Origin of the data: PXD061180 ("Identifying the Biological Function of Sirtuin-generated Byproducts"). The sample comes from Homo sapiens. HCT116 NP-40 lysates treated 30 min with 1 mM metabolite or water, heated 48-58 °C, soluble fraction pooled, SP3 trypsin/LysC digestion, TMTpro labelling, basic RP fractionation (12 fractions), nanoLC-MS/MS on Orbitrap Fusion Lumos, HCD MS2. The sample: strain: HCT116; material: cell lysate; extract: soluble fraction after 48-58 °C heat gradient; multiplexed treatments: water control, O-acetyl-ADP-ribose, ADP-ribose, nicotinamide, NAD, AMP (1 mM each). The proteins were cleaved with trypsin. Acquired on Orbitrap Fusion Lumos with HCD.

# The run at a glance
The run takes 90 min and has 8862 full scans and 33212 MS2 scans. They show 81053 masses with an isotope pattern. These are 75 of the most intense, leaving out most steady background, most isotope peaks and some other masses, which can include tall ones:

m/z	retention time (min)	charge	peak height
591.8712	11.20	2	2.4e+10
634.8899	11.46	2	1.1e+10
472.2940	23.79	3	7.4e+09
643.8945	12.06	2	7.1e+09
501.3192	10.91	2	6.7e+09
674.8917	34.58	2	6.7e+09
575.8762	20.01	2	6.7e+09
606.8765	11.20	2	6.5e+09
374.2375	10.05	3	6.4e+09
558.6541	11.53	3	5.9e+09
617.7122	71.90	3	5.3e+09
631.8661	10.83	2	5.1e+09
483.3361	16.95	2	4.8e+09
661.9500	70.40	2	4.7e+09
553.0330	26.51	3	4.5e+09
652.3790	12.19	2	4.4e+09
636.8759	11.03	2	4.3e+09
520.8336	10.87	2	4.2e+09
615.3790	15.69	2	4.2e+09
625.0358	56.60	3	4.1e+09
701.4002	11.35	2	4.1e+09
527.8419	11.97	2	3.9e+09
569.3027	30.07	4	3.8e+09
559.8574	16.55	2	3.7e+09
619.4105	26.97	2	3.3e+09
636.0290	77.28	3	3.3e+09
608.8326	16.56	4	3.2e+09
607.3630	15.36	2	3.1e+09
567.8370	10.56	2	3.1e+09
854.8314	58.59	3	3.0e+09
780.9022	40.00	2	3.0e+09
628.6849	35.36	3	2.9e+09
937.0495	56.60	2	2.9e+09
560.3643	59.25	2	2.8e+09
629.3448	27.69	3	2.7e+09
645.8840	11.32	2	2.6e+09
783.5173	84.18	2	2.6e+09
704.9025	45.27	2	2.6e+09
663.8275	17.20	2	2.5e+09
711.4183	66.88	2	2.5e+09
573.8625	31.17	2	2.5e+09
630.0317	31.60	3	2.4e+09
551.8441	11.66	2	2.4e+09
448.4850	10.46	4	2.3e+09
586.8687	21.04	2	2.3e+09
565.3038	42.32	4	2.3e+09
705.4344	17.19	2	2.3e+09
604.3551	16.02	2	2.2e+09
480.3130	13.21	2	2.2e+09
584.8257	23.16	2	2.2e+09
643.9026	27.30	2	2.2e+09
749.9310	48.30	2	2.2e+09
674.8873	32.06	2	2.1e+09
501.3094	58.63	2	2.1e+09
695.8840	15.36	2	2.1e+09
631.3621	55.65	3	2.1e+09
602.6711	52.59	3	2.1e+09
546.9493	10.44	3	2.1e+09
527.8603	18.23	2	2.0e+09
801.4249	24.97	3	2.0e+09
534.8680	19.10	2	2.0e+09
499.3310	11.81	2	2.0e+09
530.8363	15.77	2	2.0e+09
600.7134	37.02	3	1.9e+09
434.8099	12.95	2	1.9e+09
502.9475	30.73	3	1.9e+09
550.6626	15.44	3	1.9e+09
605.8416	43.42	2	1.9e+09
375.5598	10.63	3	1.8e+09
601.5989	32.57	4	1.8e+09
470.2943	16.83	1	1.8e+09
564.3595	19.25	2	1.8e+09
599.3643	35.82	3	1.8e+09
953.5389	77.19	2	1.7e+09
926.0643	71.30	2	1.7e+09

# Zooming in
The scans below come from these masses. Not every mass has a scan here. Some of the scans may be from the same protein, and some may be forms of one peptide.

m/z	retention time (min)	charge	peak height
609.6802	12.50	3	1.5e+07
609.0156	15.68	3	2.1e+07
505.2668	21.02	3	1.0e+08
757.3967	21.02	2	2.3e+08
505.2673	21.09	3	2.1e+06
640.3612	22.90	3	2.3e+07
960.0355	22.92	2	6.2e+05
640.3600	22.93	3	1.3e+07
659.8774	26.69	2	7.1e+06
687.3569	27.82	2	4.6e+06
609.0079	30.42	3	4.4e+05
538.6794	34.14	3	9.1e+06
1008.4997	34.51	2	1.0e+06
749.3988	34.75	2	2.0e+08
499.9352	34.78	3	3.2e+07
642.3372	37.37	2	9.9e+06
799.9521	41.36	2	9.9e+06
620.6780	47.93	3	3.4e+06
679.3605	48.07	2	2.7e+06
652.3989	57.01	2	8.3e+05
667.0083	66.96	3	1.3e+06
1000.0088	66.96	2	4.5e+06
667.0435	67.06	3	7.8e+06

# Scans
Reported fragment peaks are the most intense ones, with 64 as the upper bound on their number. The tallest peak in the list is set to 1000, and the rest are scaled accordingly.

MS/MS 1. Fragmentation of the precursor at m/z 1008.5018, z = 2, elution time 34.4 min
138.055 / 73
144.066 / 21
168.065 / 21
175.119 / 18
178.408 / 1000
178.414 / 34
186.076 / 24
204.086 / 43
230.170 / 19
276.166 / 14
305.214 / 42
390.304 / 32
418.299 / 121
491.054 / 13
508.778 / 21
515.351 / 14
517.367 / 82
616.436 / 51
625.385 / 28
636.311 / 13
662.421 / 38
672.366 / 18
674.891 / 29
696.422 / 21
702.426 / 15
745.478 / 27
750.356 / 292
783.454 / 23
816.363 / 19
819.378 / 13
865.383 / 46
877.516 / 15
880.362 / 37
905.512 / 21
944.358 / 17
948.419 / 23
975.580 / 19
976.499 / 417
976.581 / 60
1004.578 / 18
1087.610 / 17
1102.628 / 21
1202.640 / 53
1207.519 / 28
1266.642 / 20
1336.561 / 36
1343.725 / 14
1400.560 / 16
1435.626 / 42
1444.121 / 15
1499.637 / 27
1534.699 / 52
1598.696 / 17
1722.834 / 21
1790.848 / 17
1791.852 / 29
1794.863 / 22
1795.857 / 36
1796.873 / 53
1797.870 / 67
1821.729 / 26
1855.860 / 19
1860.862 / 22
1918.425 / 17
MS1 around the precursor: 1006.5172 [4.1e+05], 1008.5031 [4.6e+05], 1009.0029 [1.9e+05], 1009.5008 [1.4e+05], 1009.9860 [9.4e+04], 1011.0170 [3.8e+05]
Call: [TMTpro]-LVVEC[Carbamidomethyl]VM[Oxidation]N[Deamidated]NVTC[Carbamidomethyl]TR 0.99
Peak labels: y1 (175.12), y2 (276.17), tag ion (305.21), a1 (390.30), b1 (418.30), b2 (517.37), b3 (616.44), y5 (636.31), b4 (745.48), y6 (750.36), y7 (865.38), a5 (877.52), b5 (905.51), y8-64 (948.42), precursor-64^2 (976.50), a6 (976.58), b6 (1004.58), b7-64 (1087.61), b8-64 (1202.64), y10-64 (1207.52), b8 (1266.64), y11-64 (1336.56), y11 (1400.56), y12-64 (1435.63), y12 (1499.64), y13-64 (1534.70), y13 (1598.70)

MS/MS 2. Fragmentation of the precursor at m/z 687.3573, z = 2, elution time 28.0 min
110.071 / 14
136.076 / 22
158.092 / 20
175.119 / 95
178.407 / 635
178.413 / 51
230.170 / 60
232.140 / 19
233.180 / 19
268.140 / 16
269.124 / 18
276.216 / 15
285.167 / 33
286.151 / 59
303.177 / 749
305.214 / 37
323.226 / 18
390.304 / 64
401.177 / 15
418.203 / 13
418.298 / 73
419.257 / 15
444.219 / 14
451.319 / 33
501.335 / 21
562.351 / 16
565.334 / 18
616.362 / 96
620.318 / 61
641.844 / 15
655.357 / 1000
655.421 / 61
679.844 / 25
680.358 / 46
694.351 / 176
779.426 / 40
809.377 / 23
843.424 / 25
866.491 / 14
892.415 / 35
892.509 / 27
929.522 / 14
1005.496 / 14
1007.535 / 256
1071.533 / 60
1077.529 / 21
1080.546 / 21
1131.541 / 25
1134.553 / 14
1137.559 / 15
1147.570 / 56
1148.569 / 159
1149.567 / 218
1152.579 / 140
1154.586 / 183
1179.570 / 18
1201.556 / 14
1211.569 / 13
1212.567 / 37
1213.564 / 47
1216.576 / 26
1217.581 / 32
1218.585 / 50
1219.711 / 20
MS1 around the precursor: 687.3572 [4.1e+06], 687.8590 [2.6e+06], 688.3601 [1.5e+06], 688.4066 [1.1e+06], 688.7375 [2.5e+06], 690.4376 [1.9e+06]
Call: [TMTpro]-LM[Oxidation]DYIDQR 0.99
Peak labels: imm(Y) (136.08), y1-17 (158.09), y1 (175.12), y2-18 (285.17), y2-17 (286.15), y2 (303.18), tag ion (305.21), a1 (390.30), y3-17 (401.18), y3 (418.20), b1 (418.30), b2-64 (501.34), b2 (565.33), b3-64 (616.36), precursor-64^2 (655.36), b3 (680.36), y5 (694.35), b4-64 (779.43), y6 (809.38), b4 (843.42), y7-64 (892.42), b5-64 (892.51), b6-64 (1007.54), b6 (1071.53)

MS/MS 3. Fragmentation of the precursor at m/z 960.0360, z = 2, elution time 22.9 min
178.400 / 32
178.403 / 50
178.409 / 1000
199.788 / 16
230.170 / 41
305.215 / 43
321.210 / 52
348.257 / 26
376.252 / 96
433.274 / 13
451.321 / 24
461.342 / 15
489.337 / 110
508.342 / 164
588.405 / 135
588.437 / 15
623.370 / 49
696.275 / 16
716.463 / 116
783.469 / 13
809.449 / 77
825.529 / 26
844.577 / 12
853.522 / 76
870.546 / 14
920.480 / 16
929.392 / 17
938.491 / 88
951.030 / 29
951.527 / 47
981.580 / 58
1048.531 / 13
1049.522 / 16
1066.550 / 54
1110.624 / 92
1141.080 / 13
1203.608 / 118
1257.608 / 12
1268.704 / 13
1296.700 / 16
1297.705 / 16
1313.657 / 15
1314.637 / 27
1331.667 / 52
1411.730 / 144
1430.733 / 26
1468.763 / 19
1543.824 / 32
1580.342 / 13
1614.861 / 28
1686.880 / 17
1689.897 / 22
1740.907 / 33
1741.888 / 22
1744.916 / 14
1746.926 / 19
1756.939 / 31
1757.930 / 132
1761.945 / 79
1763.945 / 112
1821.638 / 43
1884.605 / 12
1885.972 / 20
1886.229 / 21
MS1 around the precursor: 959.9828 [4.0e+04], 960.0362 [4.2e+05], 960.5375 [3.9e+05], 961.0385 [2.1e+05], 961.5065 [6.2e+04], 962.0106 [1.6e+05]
Call: [TMTpro]-ALVQHQEWDGK[TMTpro] 0.99
Peak labels: tag ion (305.22), a1 (348.26), b1 (376.25), y1 (451.32), a2 (461.34), b2 (489.34), y2 (508.34), b3 (588.41), y3 (623.37), b4 (716.46), y4 (809.45), a5 (825.53), b5 (853.52), y5-18 (920.48), y5 (938.49), precursor-18^2 (951.03), precursor-17^2 (951.53), b6 (981.58), y6-18 (1048.53), y6-17 (1049.52), y6 (1066.55), b7 (1110.62), y7 (1203.61), a8 (1268.70), b8 (1296.70), b8 13C (1297.71), y8-18 (1313.66), y8-17 (1314.64), y8 (1331.67), b9 (1411.73), y9 (1430.73), b10 (1468.76), y10 (1543.82)

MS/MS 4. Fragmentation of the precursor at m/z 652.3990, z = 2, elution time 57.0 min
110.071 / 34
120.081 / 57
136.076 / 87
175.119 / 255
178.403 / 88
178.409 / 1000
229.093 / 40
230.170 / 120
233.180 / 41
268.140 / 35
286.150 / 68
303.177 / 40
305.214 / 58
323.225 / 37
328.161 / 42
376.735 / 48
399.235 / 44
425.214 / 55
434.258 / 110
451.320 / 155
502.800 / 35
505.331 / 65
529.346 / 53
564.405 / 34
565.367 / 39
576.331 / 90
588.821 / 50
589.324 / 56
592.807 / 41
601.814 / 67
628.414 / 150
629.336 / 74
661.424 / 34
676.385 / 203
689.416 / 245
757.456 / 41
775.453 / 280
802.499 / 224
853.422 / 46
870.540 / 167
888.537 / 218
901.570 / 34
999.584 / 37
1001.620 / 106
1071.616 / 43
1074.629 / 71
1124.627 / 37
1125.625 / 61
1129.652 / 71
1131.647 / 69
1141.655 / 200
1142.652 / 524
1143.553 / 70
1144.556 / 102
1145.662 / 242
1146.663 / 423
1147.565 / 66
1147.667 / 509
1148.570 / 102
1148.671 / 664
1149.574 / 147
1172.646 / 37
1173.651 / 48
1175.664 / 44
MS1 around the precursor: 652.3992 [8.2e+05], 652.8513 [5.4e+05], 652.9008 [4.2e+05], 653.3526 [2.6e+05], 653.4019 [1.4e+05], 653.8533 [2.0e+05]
Call: [TMTpro]-ELEVIIQR 0.50; else [TMTpro]-ELEVLLQR 0.50
Peak labels under the best match: y1 (175.12), y2-17 (286.15), y2 (303.18), tag ion (305.21), y3-17 (399.24), b1 (434.26), y4 (529.35), y5 (628.41), b3 (676.39), y6 (757.46), b4 (775.45), y7 (870.54), b5 (888.54), b6 (1001.62)

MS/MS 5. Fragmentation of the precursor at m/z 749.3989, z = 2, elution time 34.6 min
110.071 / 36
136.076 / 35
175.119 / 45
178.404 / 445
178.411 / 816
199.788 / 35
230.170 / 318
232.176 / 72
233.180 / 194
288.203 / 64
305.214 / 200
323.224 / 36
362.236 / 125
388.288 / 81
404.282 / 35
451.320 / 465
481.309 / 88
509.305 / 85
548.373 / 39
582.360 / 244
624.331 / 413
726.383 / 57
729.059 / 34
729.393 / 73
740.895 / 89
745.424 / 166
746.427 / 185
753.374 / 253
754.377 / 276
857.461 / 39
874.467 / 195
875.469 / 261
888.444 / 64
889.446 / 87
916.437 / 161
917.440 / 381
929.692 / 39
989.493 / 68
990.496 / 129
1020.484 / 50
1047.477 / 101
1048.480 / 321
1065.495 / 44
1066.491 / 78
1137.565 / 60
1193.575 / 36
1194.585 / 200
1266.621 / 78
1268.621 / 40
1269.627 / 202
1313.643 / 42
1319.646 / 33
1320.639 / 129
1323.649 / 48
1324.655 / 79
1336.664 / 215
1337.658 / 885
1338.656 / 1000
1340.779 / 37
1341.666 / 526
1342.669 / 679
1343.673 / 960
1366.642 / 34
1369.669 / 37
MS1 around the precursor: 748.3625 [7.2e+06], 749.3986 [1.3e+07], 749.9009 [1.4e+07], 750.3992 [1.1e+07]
Call: [TMTpro]-GFDEYMK[TMTpro] 0.99
Peak labels: imm(Y) (136.08), tag ion (305.21), b1 (362.24), y1 (451.32), a2 (481.31), b2 (509.31), y2 (582.36), b3 (624.33), y3 (745.42), b4 (753.37), y4 (874.47), a5 (888.44), b5 (916.44), y5 (989.49), b6 (1047.48)

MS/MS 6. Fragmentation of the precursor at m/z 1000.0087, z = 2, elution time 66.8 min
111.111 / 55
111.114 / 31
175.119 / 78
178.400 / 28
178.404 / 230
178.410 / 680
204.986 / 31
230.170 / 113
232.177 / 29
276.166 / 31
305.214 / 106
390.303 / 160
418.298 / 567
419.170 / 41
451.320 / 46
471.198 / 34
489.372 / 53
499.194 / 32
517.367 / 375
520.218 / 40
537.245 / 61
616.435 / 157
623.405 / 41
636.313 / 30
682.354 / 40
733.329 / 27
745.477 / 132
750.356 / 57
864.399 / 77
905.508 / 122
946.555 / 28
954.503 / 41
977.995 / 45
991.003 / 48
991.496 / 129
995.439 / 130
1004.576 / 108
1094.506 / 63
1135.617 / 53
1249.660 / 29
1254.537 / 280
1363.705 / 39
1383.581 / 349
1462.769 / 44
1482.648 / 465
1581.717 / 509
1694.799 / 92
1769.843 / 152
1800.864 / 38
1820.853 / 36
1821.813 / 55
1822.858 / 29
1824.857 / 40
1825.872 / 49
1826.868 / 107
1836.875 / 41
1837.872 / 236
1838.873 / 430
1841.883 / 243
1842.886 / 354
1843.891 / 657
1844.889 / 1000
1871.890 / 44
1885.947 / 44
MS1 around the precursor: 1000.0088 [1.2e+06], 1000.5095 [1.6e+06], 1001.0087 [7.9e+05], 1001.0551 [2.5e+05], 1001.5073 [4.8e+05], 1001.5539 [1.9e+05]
Against scan 1, the neutral mass is about 16.99 Da lighter. The peaks in common include that scan's b3, b4, b5, b6, y1, y2, y5 and y6. Shifted by that mass: that scan's b8 to 1249.66, y11 to 1383.58, y12 to 1482.65, y13 to 1581.72.
Call: [TMTpro]-LVVEC[Carbamidomethyl]VMNNVTC[Carbamidomethyl]TR 0.99
Peak labels: y1 (175.12), y2 (276.17), tag ion (305.21), a1 (390.30), b1 (418.30), y3-17 (419.17), a2 (489.37), b2 (517.37), y4-17 (520.22), y4 (537.25), b3 (616.44), y5 (636.31), y6-17 (733.33), b4 (745.48), y6 (750.36), y7 (864.40), b5 (905.51), precursor-18^2 (991.00), precursor-17^2 (991.50), y8 (995.44), b6 (1004.58), y9 (1094.51), b7 (1135.62), b8 (1249.66), y10 (1254.54), b9 (1363.71), y11 (1383.58), b10 (1462.77), y12 (1482.65), y13 (1581.72)

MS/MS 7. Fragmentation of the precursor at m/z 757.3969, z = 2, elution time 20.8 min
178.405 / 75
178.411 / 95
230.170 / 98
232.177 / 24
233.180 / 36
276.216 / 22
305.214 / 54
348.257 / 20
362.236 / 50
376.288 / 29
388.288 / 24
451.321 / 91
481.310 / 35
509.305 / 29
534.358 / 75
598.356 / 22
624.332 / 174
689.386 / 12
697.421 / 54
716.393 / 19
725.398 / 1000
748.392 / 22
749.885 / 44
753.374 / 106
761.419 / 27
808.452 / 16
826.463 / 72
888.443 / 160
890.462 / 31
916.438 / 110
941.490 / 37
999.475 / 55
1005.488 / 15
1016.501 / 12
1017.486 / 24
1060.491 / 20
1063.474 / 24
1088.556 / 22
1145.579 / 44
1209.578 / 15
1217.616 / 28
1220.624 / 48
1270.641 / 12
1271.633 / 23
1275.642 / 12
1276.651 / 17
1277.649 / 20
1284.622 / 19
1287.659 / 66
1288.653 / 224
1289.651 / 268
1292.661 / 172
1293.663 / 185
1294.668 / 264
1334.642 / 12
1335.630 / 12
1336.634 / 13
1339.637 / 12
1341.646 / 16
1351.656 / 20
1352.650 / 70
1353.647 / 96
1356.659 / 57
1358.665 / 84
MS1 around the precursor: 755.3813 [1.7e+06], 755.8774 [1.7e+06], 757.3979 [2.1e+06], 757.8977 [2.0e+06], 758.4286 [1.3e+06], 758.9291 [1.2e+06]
Against scan 5, the neutral mass is about 16.00 Da heavier. Shared peaks include that scan's b1, b2, b3, b4, b5 and y1. Moved by the same mass: that scan's b6 to 1063.47, y2 to 598.36, y3 to 761.42, y4 to 890.46, y5 to 1005.49.
Call: [TMTpro]-GFDEYM[Oxidation]K[TMTpro] 0.99
Peak labels: tag ion (305.21), b1 (362.24), y1 (451.32), a2 (481.31), b2 (509.31), y2-64 (534.36), y2 (598.36), b3 (624.33), y3-64 (697.42), precursor-64^2 (725.40), precursor-18^2 (748.39), b4 (753.37), y3 (761.42), y4-64 (826.46), a5 (888.44), y4 (890.46), b5 (916.44), y5-64 (941.49), b6-64 (999.48), y5 (1005.49), b6 (1063.47), y6-64 (1088.56)

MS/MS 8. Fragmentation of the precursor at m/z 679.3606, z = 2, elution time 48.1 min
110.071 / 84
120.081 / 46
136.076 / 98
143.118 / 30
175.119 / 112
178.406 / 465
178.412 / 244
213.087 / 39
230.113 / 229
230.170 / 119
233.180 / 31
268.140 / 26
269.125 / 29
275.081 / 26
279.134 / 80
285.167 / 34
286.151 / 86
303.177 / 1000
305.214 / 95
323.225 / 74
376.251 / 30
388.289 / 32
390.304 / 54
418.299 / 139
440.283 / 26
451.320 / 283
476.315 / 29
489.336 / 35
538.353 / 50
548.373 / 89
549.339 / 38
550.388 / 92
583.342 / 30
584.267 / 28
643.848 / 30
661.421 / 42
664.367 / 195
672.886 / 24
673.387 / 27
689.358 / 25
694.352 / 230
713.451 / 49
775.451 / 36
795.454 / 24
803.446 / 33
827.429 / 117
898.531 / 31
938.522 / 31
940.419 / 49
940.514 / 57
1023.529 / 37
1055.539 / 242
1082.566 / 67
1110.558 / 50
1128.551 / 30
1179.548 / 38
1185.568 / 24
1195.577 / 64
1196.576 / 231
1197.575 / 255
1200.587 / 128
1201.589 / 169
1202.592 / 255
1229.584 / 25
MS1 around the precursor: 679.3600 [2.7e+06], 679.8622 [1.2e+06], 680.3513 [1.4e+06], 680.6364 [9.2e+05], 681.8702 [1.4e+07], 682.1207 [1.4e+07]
Against scan 2, this peptide measures about 15.99 Da lighter. Recurring here: that scan's b1, y1, y2 and y5. Shifted by that mass: that scan's b2 to 549.34, b3 to 664.37, b4 to 827.43, b6 to 1055.54.
Call: [TMTpro]-LMDYIDQR 0.99
Peak labels: imm(Y) (136.08), y1 (175.12), y2-18 (285.17), y2-17 (286.15), y2 (303.18), tag ion (305.21), a1 (390.30), b1 (418.30), b2 (549.34), b3 (664.37), y5 (694.35), b4 (827.43), y7 (940.42), b5 (940.51), b6 (1055.54)

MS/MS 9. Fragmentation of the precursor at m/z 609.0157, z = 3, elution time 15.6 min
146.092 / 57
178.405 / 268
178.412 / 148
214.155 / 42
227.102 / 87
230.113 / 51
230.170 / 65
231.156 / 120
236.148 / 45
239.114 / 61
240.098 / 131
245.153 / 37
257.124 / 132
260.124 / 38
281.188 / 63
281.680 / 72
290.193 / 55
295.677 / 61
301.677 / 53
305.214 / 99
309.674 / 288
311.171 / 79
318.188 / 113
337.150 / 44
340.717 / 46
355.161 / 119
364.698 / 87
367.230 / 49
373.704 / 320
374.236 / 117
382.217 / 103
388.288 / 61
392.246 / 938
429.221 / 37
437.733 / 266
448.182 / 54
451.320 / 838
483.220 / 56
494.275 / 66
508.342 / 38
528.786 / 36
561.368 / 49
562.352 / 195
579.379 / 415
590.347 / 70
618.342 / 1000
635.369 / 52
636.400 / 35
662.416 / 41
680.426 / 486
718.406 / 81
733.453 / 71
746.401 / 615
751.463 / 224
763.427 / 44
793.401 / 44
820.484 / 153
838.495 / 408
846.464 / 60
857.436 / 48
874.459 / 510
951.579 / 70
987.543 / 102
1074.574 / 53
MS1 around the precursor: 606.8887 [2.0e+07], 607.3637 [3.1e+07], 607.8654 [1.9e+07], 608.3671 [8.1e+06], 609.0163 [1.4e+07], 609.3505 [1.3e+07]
Call: [TMTpro]-SPEQQLSATQK[TMTpro] 0.99
Peak labels: PE internal (227.10), TQ internal (230.11), QQ internal (257.12), SAT internal (260.12), y2-17^2 (281.68), y2^2 (290.19), tag ion (305.21), PEQ-18 internal (337.15), y3^2 (340.72), PEQ internal (355.16), y4-18^2 (367.23), b1 (392.25), y1 (451.32), PEQQ internal (483.22), y2-18 (561.37), y2-17 (562.35), y2 (579.38), a3 (590.35), b3 (618.34), y3-18 (662.42), y3 (680.43), a4 (718.41), y4-18 (733.45), b4 (746.40), y4 (751.46), y5-18 (820.48), y5 (838.50), a5 (846.46), b5-17 (857.44), b5 (874.46), y6 (951.58), b6 (987.54), b7 (1074.57)

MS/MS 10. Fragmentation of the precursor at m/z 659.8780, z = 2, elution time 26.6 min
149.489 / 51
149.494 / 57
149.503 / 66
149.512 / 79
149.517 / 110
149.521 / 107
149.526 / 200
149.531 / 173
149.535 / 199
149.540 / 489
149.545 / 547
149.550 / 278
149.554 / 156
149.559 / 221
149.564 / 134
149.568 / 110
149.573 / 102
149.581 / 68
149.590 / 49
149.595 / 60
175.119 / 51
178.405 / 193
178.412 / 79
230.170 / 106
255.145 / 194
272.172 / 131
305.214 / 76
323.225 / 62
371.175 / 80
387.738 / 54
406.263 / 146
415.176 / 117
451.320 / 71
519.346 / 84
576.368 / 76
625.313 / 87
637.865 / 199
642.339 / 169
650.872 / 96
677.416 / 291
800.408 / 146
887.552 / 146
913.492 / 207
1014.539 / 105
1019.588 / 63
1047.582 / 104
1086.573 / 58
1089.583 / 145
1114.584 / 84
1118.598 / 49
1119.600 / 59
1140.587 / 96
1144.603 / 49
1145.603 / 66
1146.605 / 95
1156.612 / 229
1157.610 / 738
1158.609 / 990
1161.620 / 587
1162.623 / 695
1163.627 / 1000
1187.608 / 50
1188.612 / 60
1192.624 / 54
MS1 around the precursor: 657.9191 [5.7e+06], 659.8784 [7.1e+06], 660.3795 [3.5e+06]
Call: [TMTpro]-TLGTPLC[Carbamidomethyl]PR 0.99
Peak labels: y1 (175.12), y2-17 (255.15), y2 (272.17), tag ion (305.21), b1 (406.26), y3-17 (415.18), b2 (519.35), b3 (576.37), y5-17 (625.31), y5 (642.34), precursor-18^2 (650.87), b4 (677.42), y7 (800.41), b6 (887.55), y8 (913.49), a7 (1019.59), b7 (1047.58)

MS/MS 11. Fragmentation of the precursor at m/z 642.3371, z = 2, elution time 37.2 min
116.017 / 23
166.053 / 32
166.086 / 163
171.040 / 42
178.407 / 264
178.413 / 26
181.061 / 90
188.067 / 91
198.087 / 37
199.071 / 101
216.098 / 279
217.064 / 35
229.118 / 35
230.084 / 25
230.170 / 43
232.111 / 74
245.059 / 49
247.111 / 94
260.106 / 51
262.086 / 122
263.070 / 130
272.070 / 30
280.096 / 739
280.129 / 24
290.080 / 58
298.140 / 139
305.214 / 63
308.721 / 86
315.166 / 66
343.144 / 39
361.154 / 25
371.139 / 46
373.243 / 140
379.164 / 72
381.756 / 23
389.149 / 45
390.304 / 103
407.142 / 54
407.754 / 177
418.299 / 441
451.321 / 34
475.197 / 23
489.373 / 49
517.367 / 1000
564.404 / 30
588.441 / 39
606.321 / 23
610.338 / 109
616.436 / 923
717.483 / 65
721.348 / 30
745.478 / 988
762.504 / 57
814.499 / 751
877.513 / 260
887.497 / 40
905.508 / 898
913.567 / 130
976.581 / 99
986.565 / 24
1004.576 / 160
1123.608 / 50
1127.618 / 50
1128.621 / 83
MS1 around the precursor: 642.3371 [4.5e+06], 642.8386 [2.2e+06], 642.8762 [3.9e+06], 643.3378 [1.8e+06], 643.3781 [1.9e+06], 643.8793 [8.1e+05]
Against scan 6, this peptide measures about 715.34 Da lighter. Shared peaks include scan 6's b1, b2, b3, b4, b5 and b6. Moved by the same mass: scan 6's y8 to 280.10 (y2 here), y9 to 379.16 (y3 here).
Call: [TMTpro]-LVVEC[Carbamidomethyl]VM[Oxidation]N 0.99
Peak labels: y2-64 (216.10), VE internal (229.12), C[Carbamidomethyl]V-28 internal (232.11), VM[Oxidation] internal (247.11), C[Carbamidomethyl]V internal (260.11), y2-18 (262.09), y2-17 (263.07), EC[Carbamidomethyl]-18 internal (272.07), y2 (280.10), EC[Carbamidomethyl] internal (290.08), tag ion (305.21), y3-64 (315.17), y3-18 (361.15), VEC[Carbamidomethyl]-18 internal (371.14), y3 (379.16), VEC[Carbamidomethyl] internal (389.15), a1 (390.30), C[Carbamidomethyl]VM[Oxidation] internal (407.14), b1 (418.30), y4-64 (475.20), a2 (489.37), b2 (517.37), a3 (588.44), precursor-64^2 (610.34), b3 (616.44), a4 (717.48), b4 (745.48), a5 (877.51), b5-18 (887.50), b5 (905.51), a6 (976.58), b6-18 (986.57), b6 (1004.58)

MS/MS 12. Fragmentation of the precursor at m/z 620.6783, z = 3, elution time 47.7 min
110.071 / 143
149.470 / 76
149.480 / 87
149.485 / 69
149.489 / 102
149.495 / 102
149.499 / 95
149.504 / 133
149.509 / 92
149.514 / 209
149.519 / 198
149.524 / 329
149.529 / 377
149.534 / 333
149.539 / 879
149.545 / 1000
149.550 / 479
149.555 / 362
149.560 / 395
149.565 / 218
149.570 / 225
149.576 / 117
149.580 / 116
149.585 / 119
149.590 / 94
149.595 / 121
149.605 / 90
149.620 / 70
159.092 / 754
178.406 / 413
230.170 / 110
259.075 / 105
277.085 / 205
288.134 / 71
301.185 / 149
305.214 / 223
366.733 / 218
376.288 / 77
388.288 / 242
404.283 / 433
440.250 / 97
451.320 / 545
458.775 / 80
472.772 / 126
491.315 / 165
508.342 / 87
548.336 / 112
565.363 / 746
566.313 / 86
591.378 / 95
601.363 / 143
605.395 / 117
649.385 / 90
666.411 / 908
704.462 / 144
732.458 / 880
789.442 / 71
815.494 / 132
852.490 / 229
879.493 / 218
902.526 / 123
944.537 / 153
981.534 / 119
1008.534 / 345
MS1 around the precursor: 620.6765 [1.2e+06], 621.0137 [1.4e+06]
Call: [TMTpro]-VSQLM[Oxidation]EWTNK[TMTpro] 0.99
Peak labels: imm(W) (159.09), tag ion (305.21), a1 (376.29), b1 (404.28), y1 (451.32), b2 (491.32), y2-17 (548.34), y2 (565.36), a3 (591.38), b3-18 (601.36), y3-17 (649.39), y3 (666.41), a4 (704.46), b4 (732.46), b5-64 (815.49), y4 (852.49), b5 (879.49), b6-64 (944.54), y5 (981.53), b6 (1008.53)

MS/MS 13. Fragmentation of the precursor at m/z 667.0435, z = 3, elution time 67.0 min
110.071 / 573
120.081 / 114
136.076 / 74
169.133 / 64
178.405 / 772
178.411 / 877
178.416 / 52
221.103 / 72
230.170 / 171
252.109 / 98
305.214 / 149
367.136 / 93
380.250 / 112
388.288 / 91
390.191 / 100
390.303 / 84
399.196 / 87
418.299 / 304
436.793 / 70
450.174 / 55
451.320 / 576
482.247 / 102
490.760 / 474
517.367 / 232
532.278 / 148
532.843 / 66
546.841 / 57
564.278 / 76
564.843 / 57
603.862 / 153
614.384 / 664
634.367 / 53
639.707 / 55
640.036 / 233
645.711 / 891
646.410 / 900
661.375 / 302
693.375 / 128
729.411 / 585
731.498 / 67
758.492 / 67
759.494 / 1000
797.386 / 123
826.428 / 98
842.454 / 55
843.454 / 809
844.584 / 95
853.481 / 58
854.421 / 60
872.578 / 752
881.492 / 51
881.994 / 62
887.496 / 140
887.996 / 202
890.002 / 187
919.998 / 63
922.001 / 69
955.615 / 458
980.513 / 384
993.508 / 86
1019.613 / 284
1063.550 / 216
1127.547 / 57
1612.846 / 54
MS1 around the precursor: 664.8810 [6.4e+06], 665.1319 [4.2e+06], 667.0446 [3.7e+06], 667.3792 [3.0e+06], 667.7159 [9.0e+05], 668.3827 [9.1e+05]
Call: [TMTpro]-LVELLM[Oxidation]HNDYK[TMTpro] 0.99
Peak labels: imm(H) (110.07), imm(Y) (136.08), HN internal (252.11), tag ion (305.21), HND internal (367.14), a1 (390.30), b1 (418.30), y1 (451.32), y5-17^2 (482.25), y5^2 (490.76), b2 (517.37), y6-64^2 (532.28), y6^2 (564.28), y2 (614.38), precursor-64^3 (645.71), b3 (646.41), precursor-17^3 (661.38), b9^2 (693.38), y3 (729.41), a4 (731.50), b4 (759.49), y4-17 (826.43), y4 (843.45), a5 (844.58), b5 (872.58), b6-64 (955.62), y5 (980.51), b6 (1019.61), y6-64 (1063.55), y6 (1127.55)

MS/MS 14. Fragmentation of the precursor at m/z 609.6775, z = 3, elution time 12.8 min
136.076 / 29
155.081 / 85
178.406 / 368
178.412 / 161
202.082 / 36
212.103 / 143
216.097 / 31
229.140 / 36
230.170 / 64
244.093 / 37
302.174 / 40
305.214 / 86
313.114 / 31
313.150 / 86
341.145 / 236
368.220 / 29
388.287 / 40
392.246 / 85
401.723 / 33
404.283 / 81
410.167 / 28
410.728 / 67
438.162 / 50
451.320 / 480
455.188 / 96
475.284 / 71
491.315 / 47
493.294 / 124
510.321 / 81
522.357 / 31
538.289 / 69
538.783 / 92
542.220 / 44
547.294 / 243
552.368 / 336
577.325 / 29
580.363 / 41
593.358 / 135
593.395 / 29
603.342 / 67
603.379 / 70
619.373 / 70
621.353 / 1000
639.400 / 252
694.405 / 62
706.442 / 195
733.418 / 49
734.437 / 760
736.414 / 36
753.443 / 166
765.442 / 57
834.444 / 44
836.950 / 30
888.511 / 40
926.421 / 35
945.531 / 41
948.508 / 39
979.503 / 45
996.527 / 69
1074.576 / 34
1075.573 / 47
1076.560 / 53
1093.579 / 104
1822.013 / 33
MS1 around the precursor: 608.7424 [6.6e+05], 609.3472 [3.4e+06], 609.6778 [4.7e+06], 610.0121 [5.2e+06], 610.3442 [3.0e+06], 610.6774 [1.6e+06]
Call: [TMTpro]-STQLPGGENSTK[TMTpro] 0.99
Peak labels: PG internal (155.08), NS internal (202.08), PGG internal (212.10), EN-28 internal (216.10), EN internal (244.09), tag ion (305.21), PGGE internal (341.15), y4-18^2 (368.22), b1 (392.25), y1 (451.32), PGGEN internal (455.19), b2-18 (475.28), b2 (493.29), y8-18^2 (538.29), y8-17^2 (538.78), PGGENS internal (542.22), y8^2 (547.29), y2 (552.37), a3 (593.36), b3-18 (603.34), b3 (621.35), y3 (639.40), a4 (706.44), b4 (734.44), y4-17 (736.41), y4 (753.44), b6 (888.51), b7 (945.53), y7-17 (979.50), y7 (996.53), b8 (1074.58), y8-18 (1075.57), y8-17 (1076.56), y8 (1093.58)
Likely co-fragmented peptide: [TMTpro]-VSQNSQLANEK[TMTpro] (3+, m/z 609.35): b2 (491.32), y2 (580.36), b3 (619.37), y3 (694.41), b4 (733.42), y4 (765.44), b6 (948.51)

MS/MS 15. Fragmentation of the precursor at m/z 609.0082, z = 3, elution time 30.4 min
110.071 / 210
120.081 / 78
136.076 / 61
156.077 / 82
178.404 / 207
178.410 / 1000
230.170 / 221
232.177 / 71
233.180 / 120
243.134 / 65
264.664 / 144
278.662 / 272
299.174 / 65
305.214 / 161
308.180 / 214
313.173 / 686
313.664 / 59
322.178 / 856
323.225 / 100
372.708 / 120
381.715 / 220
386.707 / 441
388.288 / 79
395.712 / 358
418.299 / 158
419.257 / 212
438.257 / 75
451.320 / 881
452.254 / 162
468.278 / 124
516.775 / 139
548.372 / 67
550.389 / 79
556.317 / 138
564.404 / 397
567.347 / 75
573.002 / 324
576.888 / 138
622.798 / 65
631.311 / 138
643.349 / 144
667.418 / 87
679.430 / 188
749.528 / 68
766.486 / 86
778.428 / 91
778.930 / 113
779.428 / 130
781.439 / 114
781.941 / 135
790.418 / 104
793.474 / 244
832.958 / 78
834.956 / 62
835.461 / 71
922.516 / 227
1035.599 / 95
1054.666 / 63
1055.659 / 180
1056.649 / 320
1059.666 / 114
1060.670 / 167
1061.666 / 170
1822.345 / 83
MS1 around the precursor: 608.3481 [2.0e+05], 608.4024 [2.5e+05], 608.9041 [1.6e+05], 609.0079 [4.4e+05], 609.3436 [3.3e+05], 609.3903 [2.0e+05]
Call: [TMTpro]-NHSFLENDLK[TMTpro] 0.99
Peak labels: imm(H) (110.07), imm(F) (120.08), LE internal (243.13), b2^2 (278.66), tag ion (305.21), b3-18^2 (313.17), b3-17^2 (313.66), b3^2 (322.18), b4-18^2 (386.71), b4^2 (395.71), b1 (419.26), y1 (451.32), b5^2 (452.25), b6^2 (516.78), b2 (556.32), y2 (564.40), b8-17^2 (622.80), b8^2 (631.31), b3 (643.35), y3 (679.43), b4 (790.42), y4 (793.47), y5 (922.52), y6 (1035.60)

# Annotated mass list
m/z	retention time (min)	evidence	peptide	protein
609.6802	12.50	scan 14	[TMTpro]-STQLPGGENSTK[TMTpro]	PAAT
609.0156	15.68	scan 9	[TMTpro]-SPEQQLSATQK[TMTpro]	KPNA1
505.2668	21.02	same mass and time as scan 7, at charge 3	[TMTpro]-GFDEYM[Oxidation]K[TMTpro]	FABP5
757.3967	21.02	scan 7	[TMTpro]-GFDEYM[Oxidation]K[TMTpro]	FABP5
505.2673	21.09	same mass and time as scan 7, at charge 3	[TMTpro]-GFDEYM[Oxidation]K[TMTpro]	FABP5
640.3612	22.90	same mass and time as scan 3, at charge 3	[TMTpro]-ALVQHQEWDGK[TMTpro]	FABP5 (or a close relative)
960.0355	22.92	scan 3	[TMTpro]-ALVQHQEWDGK[TMTpro]	FABP5 (or a close relative)
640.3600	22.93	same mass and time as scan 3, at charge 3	[TMTpro]-ALVQHQEWDGK[TMTpro]	FABP5 (or a close relative)
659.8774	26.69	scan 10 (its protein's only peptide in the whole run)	[TMTpro]-TLGTPLC[Carbamidomethyl]PR	WDR20 (rests on one peptide)
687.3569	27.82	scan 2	[TMTpro]-LM[Oxidation]DYIDQR	PAAT
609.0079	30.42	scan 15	[TMTpro]-NHSFLENDLK[TMTpro]	PAAT
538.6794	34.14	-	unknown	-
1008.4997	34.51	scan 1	[TMTpro]-LVVEC[Carbamidomethyl]VM[Oxidation]N[Deamidated]NVTC[Carbamidomethyl]TR	FABP5
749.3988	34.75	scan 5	[TMTpro]-GFDEYMK[TMTpro]	FABP5
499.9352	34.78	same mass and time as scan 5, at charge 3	[TMTpro]-GFDEYMK[TMTpro]	FABP5
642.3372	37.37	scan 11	[TMTpro]-LVVEC[Carbamidomethyl]VM[Oxidation]N	FABP5
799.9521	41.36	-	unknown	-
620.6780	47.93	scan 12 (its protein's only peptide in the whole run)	[TMTpro]-VSQLM[Oxidation]EWTNK[TMTpro]	MAGT1 (rests on one peptide)
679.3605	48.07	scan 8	[TMTpro]-LMDYIDQR	PAAT
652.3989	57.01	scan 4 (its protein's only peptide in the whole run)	[TMTpro]-ELEVIIQR (I or L uncertain)	CABP7 (or a close relative) (rests on one peptide)
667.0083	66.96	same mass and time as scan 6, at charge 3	[TMTpro]-LVVEC[Carbamidomethyl]VMNNVTC[Carbamidomethyl]TR	FABP5
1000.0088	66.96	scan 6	[TMTpro]-LVVEC[Carbamidomethyl]VMNNVTC[Carbamidomethyl]TR	FABP5
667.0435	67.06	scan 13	[TMTpro]-LVELLM[Oxidation]HNDYK[TMTpro]	KPNA1 (or a close relative)

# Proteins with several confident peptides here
- Scans 1, 3, 5, 6, 7 and 11: 4 peptides of Fatty acid-binding protein 5 (FABP5, Q01469). These scans cover residues 18-24, 93-103 and 116-129 of its 135 residues. 1 of the peptides could also come from a close relative.
- Scans 2, 8, 14 and 15: 3 peptides of ATPase PAAT (PAAT, Q9H8K7). These scans cover residues 279-290, 300-309 and 393-400 of its 445 residues.
- Scans 9 and 13: 2 peptides of Importin subunit alpha-5 (KPNA1, P52294). These scans cover residues 95-105 and 301-311 of its 538 residues. 1 of the peptides could also come from a close relative.